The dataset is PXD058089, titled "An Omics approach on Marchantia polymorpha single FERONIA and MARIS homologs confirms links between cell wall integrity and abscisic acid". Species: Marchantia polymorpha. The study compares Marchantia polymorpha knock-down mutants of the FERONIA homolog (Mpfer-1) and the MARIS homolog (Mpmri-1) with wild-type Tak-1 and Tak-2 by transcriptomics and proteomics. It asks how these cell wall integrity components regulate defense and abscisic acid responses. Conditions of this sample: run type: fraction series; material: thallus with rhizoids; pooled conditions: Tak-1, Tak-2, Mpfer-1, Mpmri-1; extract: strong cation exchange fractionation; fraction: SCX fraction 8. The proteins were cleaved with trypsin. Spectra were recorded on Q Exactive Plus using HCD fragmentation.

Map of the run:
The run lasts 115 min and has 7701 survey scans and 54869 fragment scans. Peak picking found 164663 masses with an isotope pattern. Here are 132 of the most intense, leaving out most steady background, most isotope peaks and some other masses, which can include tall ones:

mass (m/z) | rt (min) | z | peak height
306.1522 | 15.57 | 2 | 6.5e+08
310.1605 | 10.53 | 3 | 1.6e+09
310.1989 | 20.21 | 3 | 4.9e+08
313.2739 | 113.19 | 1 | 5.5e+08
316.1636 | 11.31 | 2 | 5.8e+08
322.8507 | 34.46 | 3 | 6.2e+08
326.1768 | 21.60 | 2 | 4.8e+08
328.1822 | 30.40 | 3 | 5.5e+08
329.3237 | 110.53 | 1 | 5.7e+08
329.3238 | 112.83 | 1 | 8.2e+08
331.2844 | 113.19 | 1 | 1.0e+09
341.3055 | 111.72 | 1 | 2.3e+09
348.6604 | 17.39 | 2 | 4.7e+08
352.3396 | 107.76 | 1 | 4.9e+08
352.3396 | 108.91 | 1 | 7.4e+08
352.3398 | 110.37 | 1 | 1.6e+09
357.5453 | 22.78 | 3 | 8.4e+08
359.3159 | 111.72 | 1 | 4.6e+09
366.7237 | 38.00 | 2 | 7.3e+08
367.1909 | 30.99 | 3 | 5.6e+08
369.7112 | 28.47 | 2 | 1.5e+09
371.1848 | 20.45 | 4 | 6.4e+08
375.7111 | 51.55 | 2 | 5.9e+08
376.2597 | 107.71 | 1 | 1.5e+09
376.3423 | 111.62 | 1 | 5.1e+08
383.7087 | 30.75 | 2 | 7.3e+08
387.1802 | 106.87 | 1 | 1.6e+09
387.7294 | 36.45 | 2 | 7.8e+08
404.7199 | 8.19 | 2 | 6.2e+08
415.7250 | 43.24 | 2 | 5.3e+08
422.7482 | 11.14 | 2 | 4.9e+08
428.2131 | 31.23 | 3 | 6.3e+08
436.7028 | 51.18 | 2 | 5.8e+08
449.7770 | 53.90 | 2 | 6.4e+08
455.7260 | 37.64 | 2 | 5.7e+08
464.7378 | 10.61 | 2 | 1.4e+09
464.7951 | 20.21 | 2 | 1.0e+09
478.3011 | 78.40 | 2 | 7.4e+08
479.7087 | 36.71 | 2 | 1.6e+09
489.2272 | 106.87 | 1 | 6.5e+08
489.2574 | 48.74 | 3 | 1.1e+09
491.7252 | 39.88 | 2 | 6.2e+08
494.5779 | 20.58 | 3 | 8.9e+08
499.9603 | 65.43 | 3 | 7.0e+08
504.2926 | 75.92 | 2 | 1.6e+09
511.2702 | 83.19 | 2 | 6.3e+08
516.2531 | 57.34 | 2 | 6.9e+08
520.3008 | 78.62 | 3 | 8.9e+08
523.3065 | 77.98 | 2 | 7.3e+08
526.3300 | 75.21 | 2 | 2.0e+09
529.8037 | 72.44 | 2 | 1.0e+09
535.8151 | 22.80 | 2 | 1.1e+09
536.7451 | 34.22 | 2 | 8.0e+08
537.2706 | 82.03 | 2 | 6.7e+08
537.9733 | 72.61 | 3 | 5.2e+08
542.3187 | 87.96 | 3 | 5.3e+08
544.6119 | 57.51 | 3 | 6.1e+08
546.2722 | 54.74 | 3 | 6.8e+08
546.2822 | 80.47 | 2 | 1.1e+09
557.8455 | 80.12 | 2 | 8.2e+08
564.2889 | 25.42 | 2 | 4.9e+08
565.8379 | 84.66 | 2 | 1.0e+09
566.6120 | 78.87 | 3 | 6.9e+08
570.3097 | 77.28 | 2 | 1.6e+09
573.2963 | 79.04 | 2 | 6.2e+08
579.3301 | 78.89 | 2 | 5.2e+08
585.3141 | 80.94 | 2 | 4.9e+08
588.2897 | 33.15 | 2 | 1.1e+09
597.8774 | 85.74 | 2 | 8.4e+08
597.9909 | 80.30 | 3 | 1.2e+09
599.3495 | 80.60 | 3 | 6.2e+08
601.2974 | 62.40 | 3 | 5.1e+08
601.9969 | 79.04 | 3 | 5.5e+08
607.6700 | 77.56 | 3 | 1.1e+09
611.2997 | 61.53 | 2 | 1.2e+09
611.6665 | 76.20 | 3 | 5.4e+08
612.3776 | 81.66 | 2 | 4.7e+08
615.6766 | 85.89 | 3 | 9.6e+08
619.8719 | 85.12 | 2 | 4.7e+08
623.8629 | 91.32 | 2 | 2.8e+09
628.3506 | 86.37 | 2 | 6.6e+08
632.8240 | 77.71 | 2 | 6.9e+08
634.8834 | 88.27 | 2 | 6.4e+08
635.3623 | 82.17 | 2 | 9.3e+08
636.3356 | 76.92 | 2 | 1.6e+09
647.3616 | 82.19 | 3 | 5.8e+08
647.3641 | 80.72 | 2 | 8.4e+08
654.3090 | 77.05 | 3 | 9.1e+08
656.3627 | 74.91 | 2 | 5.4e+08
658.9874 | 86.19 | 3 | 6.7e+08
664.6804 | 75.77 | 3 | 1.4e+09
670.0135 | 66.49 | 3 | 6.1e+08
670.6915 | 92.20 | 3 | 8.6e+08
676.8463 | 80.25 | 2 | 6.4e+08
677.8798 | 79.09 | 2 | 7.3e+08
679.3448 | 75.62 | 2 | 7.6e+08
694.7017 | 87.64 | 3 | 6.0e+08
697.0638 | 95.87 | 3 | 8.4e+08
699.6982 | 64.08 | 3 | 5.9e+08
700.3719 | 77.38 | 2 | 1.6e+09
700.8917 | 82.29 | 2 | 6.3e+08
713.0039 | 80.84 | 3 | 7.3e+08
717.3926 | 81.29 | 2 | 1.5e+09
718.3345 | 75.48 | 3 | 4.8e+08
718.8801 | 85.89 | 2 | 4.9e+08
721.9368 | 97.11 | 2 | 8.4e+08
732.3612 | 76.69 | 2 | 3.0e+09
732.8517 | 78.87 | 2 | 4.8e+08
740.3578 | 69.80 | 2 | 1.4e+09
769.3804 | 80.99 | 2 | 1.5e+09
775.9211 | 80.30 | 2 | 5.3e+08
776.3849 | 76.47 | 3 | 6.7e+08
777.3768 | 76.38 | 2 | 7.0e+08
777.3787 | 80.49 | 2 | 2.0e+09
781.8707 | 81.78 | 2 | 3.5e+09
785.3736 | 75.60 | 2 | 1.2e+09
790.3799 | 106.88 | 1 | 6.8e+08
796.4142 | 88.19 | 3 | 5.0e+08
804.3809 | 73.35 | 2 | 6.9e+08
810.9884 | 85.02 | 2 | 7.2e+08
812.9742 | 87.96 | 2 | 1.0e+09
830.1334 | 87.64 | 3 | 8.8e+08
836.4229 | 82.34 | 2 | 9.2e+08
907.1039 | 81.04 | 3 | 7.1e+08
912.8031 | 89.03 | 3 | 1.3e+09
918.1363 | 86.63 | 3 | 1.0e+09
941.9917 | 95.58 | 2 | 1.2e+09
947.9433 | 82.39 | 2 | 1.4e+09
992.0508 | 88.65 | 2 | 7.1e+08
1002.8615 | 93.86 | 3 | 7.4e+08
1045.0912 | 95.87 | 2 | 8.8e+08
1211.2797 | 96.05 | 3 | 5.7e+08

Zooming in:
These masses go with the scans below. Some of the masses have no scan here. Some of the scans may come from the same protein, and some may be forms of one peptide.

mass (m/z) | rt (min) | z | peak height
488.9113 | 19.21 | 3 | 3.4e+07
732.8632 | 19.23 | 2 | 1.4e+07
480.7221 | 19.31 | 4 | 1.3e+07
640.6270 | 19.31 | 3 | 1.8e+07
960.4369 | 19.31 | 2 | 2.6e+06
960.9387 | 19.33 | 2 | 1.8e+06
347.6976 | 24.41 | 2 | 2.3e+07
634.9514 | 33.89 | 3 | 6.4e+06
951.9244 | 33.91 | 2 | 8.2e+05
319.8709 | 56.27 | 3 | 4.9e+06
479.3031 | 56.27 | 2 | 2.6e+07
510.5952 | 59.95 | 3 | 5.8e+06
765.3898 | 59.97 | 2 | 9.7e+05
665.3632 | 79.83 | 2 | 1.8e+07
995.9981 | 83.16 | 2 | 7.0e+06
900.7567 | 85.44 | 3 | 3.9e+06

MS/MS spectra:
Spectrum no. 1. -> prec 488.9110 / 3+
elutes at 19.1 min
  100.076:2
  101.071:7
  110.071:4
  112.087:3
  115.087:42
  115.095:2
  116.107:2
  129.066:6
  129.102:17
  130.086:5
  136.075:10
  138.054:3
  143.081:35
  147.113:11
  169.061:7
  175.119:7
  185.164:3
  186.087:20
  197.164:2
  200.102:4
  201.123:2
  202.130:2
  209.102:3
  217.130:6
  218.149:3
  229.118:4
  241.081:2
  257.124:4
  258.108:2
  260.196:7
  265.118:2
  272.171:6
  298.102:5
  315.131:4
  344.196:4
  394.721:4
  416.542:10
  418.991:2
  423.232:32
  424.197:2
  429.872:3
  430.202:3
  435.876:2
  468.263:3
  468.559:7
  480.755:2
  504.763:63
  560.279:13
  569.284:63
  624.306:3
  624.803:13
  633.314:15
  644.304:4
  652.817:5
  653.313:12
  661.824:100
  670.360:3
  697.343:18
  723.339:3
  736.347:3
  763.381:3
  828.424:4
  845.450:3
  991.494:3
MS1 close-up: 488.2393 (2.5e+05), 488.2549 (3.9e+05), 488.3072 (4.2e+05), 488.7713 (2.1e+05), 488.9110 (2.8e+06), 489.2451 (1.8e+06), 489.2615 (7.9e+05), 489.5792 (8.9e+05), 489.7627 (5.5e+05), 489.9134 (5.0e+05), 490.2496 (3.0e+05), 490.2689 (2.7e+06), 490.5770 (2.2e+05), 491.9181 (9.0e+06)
Annotated peaks:
175.119  y1 +R
272.171  y2 +P
344.196  y6^2
394.721  y7^2 +T
845.450  y8 +G
423.232  y8^2
504.763  y9^2 +Y
569.284  y10^2 +E
633.314  y11^2 +Q
661.824  y12^2 +G
697.343  y13^2 +A
143.081  b2 +AA
200.102  b3 +G
468.263  y4-NH3
670.360  y6-NH3
828.424  y8-NH3
991.494  y9-NH3
560.279  y10-H2O^2
624.306  y11-H2O^2
624.803  y11-NH3^2
652.817  y12-H2O^2
653.313  y12-NH3^2
115.087  a2
129.066  AG internal
186.087  GQ internal
257.124  AGQ internal
258.108  QE internal
315.131  GQE internal
101.071  imm Q
112.087  imm R-NH3
136.075  imm Y
Ranking:
1) AAGQEYGTTTGRPR (0.99)
Protein: Adenylosuccinate synthetase, chloroplastic (PURA, A0A176VFQ6)

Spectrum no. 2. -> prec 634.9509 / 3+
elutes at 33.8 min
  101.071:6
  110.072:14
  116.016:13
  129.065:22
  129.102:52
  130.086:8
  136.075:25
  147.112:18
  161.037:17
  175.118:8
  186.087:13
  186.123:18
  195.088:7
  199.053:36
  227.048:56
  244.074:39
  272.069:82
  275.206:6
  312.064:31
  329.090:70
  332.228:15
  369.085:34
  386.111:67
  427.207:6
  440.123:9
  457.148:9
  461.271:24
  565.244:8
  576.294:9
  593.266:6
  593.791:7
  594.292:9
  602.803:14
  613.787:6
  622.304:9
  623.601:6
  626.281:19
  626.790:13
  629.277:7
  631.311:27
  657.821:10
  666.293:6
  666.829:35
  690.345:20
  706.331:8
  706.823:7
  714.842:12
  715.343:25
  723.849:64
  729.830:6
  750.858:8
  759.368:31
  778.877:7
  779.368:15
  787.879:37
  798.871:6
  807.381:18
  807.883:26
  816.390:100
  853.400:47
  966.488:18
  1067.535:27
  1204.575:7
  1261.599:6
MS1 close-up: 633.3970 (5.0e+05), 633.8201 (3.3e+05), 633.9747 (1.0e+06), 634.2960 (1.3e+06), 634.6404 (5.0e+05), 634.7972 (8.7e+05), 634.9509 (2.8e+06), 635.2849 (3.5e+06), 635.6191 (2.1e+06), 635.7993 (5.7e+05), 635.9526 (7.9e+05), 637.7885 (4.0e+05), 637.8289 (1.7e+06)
Annotated peaks:
147.112  y1 +K
275.206  y2 +K
332.228  y3 +G
461.271  y4 +E
576.294  y5 +D
690.345  y6 +N
853.400  y7 +Y
427.207  y7^2
966.488  y8 +I
1067.535  y9 +T
602.803  y10^2 +H
631.311  y11^2 +G
666.829  y12^2 +A
723.849  y13^2 +N
759.368  y14^2 +A
787.879  y15^2 +G
816.390  y16^2 +G
272.069  b2 +C(cam)Q(-nh3)
329.090  b3 +G
386.111  b4 +G
457.148  b5 +A
129.102  y1-H2O
130.086  y1-NH3
593.791  y10-H2O^2
594.292  y10-NH3^2
622.304  y11-H2O^2
657.821  y12-H2O^2
714.842  y13-H2O^2
715.343  y13-NH3^2
750.858  y14-NH3^2
778.877  y15-H2O^2
779.368  y15-NH3^2
807.381  y16-H2O^2
807.883  y16-NH3^2
312.064  b3-NH3
369.085  b4-NH3
440.123  b5-NH3
244.074  a2
629.277  parent-NH3^3
101.071  GA-CO internal
129.065  GA internal
186.087  AN internal
186.123  GK internal
195.088  GH internal
110.072  imm H
136.075  imm Y
Ranking:
1) C(cam)Q(-nh3)GGANAGHTIYNDEGKK (0.90)
Protein: Adenylosuccinate synthetase, chloroplastic (PURA, A0A176VFQ6)

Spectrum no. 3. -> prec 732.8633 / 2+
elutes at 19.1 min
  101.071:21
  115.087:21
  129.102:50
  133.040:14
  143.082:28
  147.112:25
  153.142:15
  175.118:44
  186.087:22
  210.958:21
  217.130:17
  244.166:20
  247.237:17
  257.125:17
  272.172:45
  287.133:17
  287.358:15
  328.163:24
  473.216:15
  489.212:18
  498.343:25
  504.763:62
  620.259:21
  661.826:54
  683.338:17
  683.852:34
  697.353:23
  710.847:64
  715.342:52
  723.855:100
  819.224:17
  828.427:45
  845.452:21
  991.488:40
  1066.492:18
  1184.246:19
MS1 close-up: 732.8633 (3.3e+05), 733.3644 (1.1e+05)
Same neutral mass as scan 1, at another charge and at about the same time. Recurring here: that scan's b2, y1, y2, y8, y9^2, y12^2 and y13^2.
Annotated peaks:
175.118  y1 +R
272.172  y2 +P
845.452  y8
504.763  y9^2 +Y
661.826  y12^2 +GQE
697.353  y13^2 +A
143.082  b2 +AA
328.163  b4 +GQ
620.259  b6 +EY
828.427  y8-NH3
991.488  y9-NH3
115.087  a2
723.855  parent-H2O^2
186.087  GQ internal
257.125  AGQ internal
101.071  imm Q
Ranking:
1) AAGQEYGTTTGRPR (0.99)
Protein: Adenylosuccinate synthetase, chloroplastic (PURA, A0A176VFQ6)

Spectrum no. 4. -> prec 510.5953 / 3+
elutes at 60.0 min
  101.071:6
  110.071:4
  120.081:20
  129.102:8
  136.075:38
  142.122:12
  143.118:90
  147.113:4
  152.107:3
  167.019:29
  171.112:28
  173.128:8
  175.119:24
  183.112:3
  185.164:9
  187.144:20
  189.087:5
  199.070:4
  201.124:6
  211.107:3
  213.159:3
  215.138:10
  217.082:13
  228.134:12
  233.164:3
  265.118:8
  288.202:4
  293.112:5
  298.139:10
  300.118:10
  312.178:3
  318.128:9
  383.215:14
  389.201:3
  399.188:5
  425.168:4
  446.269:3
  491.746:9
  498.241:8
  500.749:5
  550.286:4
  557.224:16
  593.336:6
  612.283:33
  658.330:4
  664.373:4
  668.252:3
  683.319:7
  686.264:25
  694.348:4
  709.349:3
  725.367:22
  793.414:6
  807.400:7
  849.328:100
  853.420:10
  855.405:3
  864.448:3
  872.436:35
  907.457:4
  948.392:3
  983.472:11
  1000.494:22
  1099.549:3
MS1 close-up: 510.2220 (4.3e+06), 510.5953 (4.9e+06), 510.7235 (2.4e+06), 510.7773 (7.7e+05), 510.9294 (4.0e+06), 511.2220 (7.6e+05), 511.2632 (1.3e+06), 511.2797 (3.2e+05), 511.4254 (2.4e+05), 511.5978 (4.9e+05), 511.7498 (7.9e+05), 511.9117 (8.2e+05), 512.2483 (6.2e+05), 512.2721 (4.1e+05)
Annotated peaks:
175.119  y1 +R
312.178  y2 +H
383.215  y3 +A
498.241  y4 +D
612.283  y5 +N
725.367  y6 +I
872.436  y7 +F
1000.494  y8 +Q
500.749  y8^2
550.286  y9^2 +V
215.138  b2 +IT
855.405  y7-NH3
983.472  y8-NH3
491.746  y8-H2O^2
187.144  a2
300.118  TDT-H2O internal
318.128  TDT internal
101.071  imm Q
110.071  imm H
120.081  imm F
Ranking:
1) ITDTVQFINDAHR (0.99)
Protein: Adenylosuccinate synthetase, chloroplastic (PURA, A0A176VFQ6)

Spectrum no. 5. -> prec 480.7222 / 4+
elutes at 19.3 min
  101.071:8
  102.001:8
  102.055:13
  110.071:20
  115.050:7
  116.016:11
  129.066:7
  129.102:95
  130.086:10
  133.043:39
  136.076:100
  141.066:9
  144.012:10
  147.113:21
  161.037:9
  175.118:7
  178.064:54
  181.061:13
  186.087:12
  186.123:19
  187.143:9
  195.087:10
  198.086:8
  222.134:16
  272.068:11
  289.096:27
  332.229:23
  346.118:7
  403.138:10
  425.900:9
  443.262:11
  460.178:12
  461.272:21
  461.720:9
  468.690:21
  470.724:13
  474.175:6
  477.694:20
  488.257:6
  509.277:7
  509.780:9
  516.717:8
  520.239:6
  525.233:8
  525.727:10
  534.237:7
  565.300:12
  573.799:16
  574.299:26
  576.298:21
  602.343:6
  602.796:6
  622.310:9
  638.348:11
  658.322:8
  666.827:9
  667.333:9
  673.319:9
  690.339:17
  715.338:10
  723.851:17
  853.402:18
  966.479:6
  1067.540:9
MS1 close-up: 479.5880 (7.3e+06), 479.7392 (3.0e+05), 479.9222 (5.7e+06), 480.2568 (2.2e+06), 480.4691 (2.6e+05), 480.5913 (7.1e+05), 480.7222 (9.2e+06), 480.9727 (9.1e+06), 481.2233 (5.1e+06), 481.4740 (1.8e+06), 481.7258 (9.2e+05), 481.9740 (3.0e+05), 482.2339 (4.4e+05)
Compared with scan 2, this peptide measures about 17.03 Da heavier. Recurring here: scan 2's y5, y6, y7, y8, y9, y10^2, y12^2 and y13^2. Shifted by that mass: that scan's b2 to 289.096, b3 to 346.118, b4 to 403.138, b5 to 474.175.
Annotated peaks:
147.113  y1 +K
332.229  y3 +GK
461.272  y4 +E
576.298  y5 +D
690.339  y6 +N
853.402  y7 +Y
966.479  y8 +I
1067.540  y9 +T
602.796  y10^2 +H
666.827  y12^2 +AG
723.851  y13^2 +N
289.096  b2 +C(cam)Q
346.118  b3 +G
403.138  b4 +G
474.175  b5 +A
477.694  b10^2
534.237  b11^2 +I
129.102  y1-H2O
130.086  y1-NH3
443.262  y4-H2O
222.134  y4-H2O^2
673.319  y6-NH3
622.310  y11-H2O^2
658.322  y12-NH3^2
715.338  y13-NH3^2
272.068  b2-NH3
468.690  b10-H2O^2
525.233  b11-H2O^2
525.727  b11-NH3^2
133.043  a1
115.050  GG internal
129.066  GA internal
186.087  QG internal
186.123  GK internal
195.087  GH internal
101.071  imm Q
102.055  imm E
110.071  imm H
136.076  imm Y
667.333  y12^2 isotope
Ranking:
1) C(cam)QGGANAGHTIYNDEGKK (0.99)
Protein: Adenylosuccinate synthetase, chloroplastic (PURA, A0A176VFQ6)

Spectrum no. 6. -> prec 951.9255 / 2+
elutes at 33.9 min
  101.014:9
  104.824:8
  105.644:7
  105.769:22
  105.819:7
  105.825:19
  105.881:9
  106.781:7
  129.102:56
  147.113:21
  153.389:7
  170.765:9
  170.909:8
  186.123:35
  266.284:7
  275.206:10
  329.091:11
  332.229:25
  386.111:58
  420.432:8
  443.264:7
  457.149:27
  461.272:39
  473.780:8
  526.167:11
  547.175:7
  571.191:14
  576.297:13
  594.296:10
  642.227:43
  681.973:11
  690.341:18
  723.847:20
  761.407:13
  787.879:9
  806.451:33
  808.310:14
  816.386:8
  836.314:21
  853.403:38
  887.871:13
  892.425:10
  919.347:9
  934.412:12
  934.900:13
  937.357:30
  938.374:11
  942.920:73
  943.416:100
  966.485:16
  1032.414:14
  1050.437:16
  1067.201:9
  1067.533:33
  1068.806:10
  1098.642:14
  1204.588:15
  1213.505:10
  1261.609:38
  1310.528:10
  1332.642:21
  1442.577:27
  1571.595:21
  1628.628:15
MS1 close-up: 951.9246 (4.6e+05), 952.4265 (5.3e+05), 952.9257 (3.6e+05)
Same neutral mass as scan 2, in a different charge state and at about the same time. Recurring here: that scan's y5, y6, y7, y8, y9, y13^2, y15^2 and y16^2.
Annotated peaks:
147.113  y1 +K
275.206  y2 +K
332.229  y3 +G
461.272  y4 +E
576.297  y5 +D
690.341  y6 +N
853.403  y7 +Y
966.485  y8 +I
1067.533  y9 +T
1204.588  y10 +H
1261.609  y11 +G
1332.642  y12 +A
723.847  y13^2 +N
787.879  y15^2 +GA
816.386  y16^2 +G
329.091  b3 +C(cam)Q(-nh3)G
386.111  b4 +G
457.149  b5 +A
571.191  b6 +N
642.227  b7 +A
836.314  b9 +GH
937.357  b10 +T
1050.437  b11 +I
1213.505  b12 +Y
1442.577  b14 +ND
1571.595  b15 +E
1628.628  b16 +G
129.102  y1-H2O
443.264  y4-H2O
594.296  y10-NH3^2
919.347  b10-H2O
1032.414  b11-H2O
1310.528  b13-NH3
808.310  a9
942.920  parent-H2O^2
943.416  parent-NH3^2
186.123  GK internal
Ranking:
1) C(cam)Q(-nh3)GGANAGHTIYNDEGKK (0.90)
Protein: Adenylosuccinate synthetase, chloroplastic (PURA, A0A176VFQ6)

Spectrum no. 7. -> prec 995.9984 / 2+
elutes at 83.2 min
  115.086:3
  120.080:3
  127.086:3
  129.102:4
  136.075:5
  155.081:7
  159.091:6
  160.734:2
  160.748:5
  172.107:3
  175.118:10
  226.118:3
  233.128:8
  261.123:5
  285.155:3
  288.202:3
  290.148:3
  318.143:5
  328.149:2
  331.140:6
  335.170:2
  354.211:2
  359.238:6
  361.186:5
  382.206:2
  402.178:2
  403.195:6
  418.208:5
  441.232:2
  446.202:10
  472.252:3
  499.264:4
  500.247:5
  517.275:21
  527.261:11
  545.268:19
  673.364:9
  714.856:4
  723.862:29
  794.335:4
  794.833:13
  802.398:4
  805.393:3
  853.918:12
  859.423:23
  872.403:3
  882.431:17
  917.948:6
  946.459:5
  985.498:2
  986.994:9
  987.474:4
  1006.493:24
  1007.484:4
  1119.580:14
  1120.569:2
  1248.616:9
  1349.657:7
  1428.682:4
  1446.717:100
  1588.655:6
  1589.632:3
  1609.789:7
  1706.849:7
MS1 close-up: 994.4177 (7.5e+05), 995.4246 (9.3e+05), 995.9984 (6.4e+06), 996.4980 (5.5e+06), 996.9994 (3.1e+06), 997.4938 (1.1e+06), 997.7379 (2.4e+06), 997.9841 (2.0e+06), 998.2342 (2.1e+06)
Annotated peaks:
175.118  y1 +R
288.202  y2 +L
359.238  y3 +A
673.364  y6 +QGE
802.398  y7 +E
859.423  y8 +G
1006.493  y9 +F
1119.580  y10 +L
1248.616  y11 +E
1349.657  y12 +T
723.862  y13^2 +P
1609.789  y14 +Y
805.393  y14^2
1706.849  y15 +P
853.918  y15^2
882.431  y16^2 +G
917.948  y17^2 +A
946.459  y18^2 +G
285.155  b4
382.206  b5 +P
545.268  b6 +Y
872.403  b9 +PTE
985.498  b10 +L
714.856  y13-H2O^2
527.261  b6-H2O
1428.682  b14-H2O
129.102  a2
354.211  a5
517.275  a6
986.994  parent-H2O^2
987.474  parent-NH3^2
127.086  GP-CO internal
155.081  GP internal
226.118  AGP internal
233.128  PY-CO internal
261.123  PY internal
318.143  GPY internal
328.149  PTE internal
441.232  PTEL internal
120.080  imm F
136.075  imm Y
Ranking:
1) VGAGPYPTELFGEQGEALR (0.99)
Protein: Adenylosuccinate synthetase, chloroplastic (PURA, A0A176VFQ6)

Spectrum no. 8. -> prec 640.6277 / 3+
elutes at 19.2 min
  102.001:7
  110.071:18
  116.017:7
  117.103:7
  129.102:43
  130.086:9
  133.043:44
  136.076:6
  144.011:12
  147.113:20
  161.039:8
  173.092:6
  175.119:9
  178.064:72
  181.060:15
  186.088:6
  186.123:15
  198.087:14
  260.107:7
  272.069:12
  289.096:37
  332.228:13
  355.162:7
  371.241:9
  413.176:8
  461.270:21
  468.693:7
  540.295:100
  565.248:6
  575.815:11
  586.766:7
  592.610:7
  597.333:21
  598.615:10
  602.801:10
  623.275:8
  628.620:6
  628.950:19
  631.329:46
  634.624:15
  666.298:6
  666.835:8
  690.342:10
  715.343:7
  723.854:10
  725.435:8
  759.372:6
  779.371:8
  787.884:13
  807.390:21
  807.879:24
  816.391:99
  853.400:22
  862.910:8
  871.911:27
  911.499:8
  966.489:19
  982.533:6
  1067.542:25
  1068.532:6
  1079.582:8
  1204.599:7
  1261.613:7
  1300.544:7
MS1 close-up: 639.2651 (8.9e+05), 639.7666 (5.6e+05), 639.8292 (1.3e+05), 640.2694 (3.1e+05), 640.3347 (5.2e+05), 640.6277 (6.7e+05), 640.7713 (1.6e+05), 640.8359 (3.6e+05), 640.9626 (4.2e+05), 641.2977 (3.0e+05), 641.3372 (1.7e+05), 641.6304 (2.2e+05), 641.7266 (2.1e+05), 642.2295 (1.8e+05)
Same neutral mass as scan 5, at another charge and at about the same time. Recurring here: scan 5's y4, y6, y7, y8, y9, y10^2, y12^2 and y13^2.
Annotated peaks:
147.113  y1 +K
332.228  y3 +GK
461.270  y4 +E
690.342  y6 +ND
853.400  y7 +Y
966.489  y8 +I
1067.542  y9 +T
1204.599  y10 +H
602.801  y10^2
1261.613  y11 +G
666.835  y12^2 +A
723.854  y13^2 +N
759.372  y14^2 +A
787.884  y15^2 +G
816.391  y16^2 +G
289.096  b2 +C(cam)Q
129.102  y1-H2O
130.086  y1-NH3
715.343  y13-NH3^2
779.371  y15-NH3^2
807.390  y16-H2O^2
807.879  y16-NH3^2
871.911  y17-NH3^2
272.069  b2-NH3
468.693  b10-H2O^2
133.043  a1
634.624  parent-H2O^3
186.088  QG internal
186.123  GK internal
110.071  imm H
136.076  imm Y
Ranking:
1) C(cam)QGGANAGHTIYNDEGKK (0.99)
Protein: Adenylosuccinate synthetase, chloroplastic (PURA, A0A176VFQ6)

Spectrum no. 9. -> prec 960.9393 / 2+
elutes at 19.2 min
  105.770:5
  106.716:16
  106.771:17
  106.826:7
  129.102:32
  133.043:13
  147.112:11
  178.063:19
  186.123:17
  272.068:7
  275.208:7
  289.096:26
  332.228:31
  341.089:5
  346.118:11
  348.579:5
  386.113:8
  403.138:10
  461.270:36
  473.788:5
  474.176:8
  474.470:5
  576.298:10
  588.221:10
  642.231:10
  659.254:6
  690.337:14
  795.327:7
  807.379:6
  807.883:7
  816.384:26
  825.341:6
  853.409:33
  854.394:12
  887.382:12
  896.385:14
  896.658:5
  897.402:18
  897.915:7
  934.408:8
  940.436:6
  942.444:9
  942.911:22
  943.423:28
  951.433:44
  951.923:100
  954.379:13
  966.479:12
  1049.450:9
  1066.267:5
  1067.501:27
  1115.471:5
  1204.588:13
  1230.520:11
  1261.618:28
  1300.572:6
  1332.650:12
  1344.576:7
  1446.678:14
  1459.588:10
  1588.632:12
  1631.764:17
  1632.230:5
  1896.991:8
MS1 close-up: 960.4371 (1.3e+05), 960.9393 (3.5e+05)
Annotated peaks:
147.112  y1 +K
275.208  y2 +K
332.228  y3 +G
461.270  y4 +E
576.298  y5 +D
690.337  y6 +N
853.409  y7 +Y
966.479  y8 +I
1204.588  y10 +HT
1261.618  y11 +G
1332.650  y12 +A
1446.678  y13 +N
1631.764  y16 +GGA
816.384  y16^2
289.096  b2 +C(cam)Q
346.118  b3 +G
403.138  b4 +G
474.176  b5 +A
588.221  b6 +N
659.254  b7 +A
954.379  b10 +GHT
1230.520  b12 +IY
1344.576  b13 +N
1459.588  b14 +D
1588.632  b15 +E
887.382  b17^2 +GK
129.102  y1-H2O
807.379  y16-H2O^2
807.883  y16-NH3^2
272.068  b2-NH3
386.113  b4-NH3
642.231  b7-NH3
1049.450  b11-H2O
133.043  a1
951.433  parent-H2O^2
951.923  parent-NH3^2
186.123  GK internal
Ranking:
1) C(cam)QGGANAGHTIYNDEGKK isolated at M+1 (0.99)
Protein: Adenylosuccinate synthetase, chloroplastic (PURA, A0A176VFQ6)

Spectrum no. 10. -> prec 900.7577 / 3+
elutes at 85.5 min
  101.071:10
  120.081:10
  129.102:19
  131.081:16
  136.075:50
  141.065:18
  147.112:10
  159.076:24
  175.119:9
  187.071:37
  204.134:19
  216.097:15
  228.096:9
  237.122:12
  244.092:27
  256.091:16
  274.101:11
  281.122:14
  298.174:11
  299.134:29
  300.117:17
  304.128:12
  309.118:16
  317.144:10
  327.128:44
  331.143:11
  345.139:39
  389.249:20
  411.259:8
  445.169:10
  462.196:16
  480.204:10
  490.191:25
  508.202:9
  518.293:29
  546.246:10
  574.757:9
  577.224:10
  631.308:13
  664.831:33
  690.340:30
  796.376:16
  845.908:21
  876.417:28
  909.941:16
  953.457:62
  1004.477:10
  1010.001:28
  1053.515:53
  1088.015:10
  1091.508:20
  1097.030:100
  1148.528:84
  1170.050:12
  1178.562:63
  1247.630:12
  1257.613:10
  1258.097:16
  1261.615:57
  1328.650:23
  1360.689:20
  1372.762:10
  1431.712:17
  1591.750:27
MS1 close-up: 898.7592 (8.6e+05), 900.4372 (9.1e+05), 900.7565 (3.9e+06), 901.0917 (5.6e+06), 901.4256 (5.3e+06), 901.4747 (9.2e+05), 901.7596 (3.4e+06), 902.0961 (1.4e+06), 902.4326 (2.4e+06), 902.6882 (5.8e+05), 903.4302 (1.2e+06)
Annotated peaks:
147.112  y1 +K
204.134  y2 +G
389.249  y4 +GK
518.293  y5 +E
690.340  y7 +GD
876.417  y8 +W
1004.477  y9 +Q
1091.508  y10 +S
1148.528  y11 +G
1261.615  y12 +L
631.308  y12^2
1360.689  y13 +V
1431.712  y14 +A
1591.750  y15 +C(cam)
796.376  y15^2
845.908  y16^2 +V
909.941  y17^2 +Q
953.457  y18^2 +S
1010.001  y19^2 +L
1053.515  y20^2 +S
1097.030  y21^2 +S
1178.562  y22^2 +Y
187.071  b2 +AD
244.092  b3 +G
345.139  b4 +T
508.202  b5 +Y
129.102  y1-H2O
1088.015  y21-H2O^2
1170.050  y22-NH3^2
327.128  b4-H2O
490.191  b5-H2O
577.224  b6-H2O
159.076  a2
216.097  a3
317.144  a4
480.204  a5
256.091  DGT-H2O internal
274.101  DGT internal
331.143  VC(cam)A internal
101.071  imm Q
136.075  imm Y
Ranking:
1) ADGTYSSLSQVC(cam)AVLGSQWGDEGKGK (0.99)
Protein: Adenylosuccinate synthetase, chloroplastic (PURA, A0A176VFQ6)

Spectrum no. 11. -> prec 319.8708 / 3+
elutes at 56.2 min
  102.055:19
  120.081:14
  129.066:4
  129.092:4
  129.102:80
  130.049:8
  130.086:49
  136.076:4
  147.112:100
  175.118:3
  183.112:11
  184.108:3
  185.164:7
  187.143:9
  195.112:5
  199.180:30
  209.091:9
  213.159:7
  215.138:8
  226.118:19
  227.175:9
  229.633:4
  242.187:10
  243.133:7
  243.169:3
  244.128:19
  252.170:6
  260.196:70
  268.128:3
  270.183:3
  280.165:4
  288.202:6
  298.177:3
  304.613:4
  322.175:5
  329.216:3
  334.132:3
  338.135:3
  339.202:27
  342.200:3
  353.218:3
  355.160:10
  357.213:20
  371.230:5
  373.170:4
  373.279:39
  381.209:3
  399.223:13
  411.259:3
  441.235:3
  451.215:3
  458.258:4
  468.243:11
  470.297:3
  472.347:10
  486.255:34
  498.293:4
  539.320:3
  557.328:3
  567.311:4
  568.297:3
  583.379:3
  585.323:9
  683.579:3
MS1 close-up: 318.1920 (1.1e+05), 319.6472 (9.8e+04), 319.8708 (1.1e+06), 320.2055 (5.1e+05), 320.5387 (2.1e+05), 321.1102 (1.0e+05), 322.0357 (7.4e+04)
Annotated peaks:
147.112  y1 +K
260.196  y2 +L
373.279  y3 +L
187.143  y3^2
472.347  y4 +V
244.128  b2 +DK
357.213  b3 +L
486.255  b4 +E
585.323  b5 +V
129.102  y1-H2O
130.086  y1-NH3
242.187  y2-H2O
243.169  y2-NH3
583.379  y5-H2O
226.118  b2-H2O
339.202  b3-H2O
468.243  b4-H2O
567.311  b5-H2O
568.297  b5-NH3
329.216  a3
458.258  a4
557.328  a5
185.164  VL-CO internal
199.180  LL-CO internal
213.159  VL internal
215.138  LE-CO internal
227.175  LL internal
243.133  LE internal
342.200  LEV internal
353.218  KLE-H2O internal
371.230  KLE internal
470.297  KLEV internal
102.055  imm E
Ranking:
1) DKLEVLLK (0.99)
Protein: Adenylosuccinate synthetase, chloroplastic (PURA, A0A176VFQ6)

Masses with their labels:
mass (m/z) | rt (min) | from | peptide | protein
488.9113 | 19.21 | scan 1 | AAGQEYGTTTGRPR | PURA
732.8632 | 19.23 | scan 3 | AAGQEYGTTTGRPR | PURA
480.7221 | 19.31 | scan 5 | C(cam)QGGANAGHTIYNDEGKK | PURA
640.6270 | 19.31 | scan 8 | C(cam)QGGANAGHTIYNDEGKK | PURA
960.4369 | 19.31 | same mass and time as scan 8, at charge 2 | C(cam)QGGANAGHTIYNDEGKK | PURA
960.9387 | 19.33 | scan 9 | C(cam)QGGANAGHTIYNDEGKK isolated at M+1 | PURA
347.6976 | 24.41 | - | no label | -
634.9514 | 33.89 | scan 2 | C(cam)Q(-nh3)GGANAGHTIYNDEGKK | PURA
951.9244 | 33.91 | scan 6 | C(cam)Q(-nh3)GGANAGHTIYNDEGKK | PURA
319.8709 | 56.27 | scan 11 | DKLEVLLK | PURA
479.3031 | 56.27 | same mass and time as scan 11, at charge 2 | DKLEVLLK | PURA
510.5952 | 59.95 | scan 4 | ITDTVQFINDAHR | PURA
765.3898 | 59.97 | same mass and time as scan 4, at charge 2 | ITDTVQFINDAHR | PURA
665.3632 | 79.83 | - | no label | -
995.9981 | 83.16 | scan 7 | VGAGPYPTELFGEQGEALR | PURA
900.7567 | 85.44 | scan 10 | ADGTYSSLSQVC(cam)AVLGSQWGDEGKGK | PURA

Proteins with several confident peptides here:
- Scans 1, 2, 3, 4, 5, 6, 7, 8, 9, 10 and 11: 6 peptides of Adenylosuccinate synthetase, chloroplastic (PURA, A0A176VFQ6). These scans cover residues 86-111, 126-143, 253-260, 291-303 and 363-395 of its 516 residues.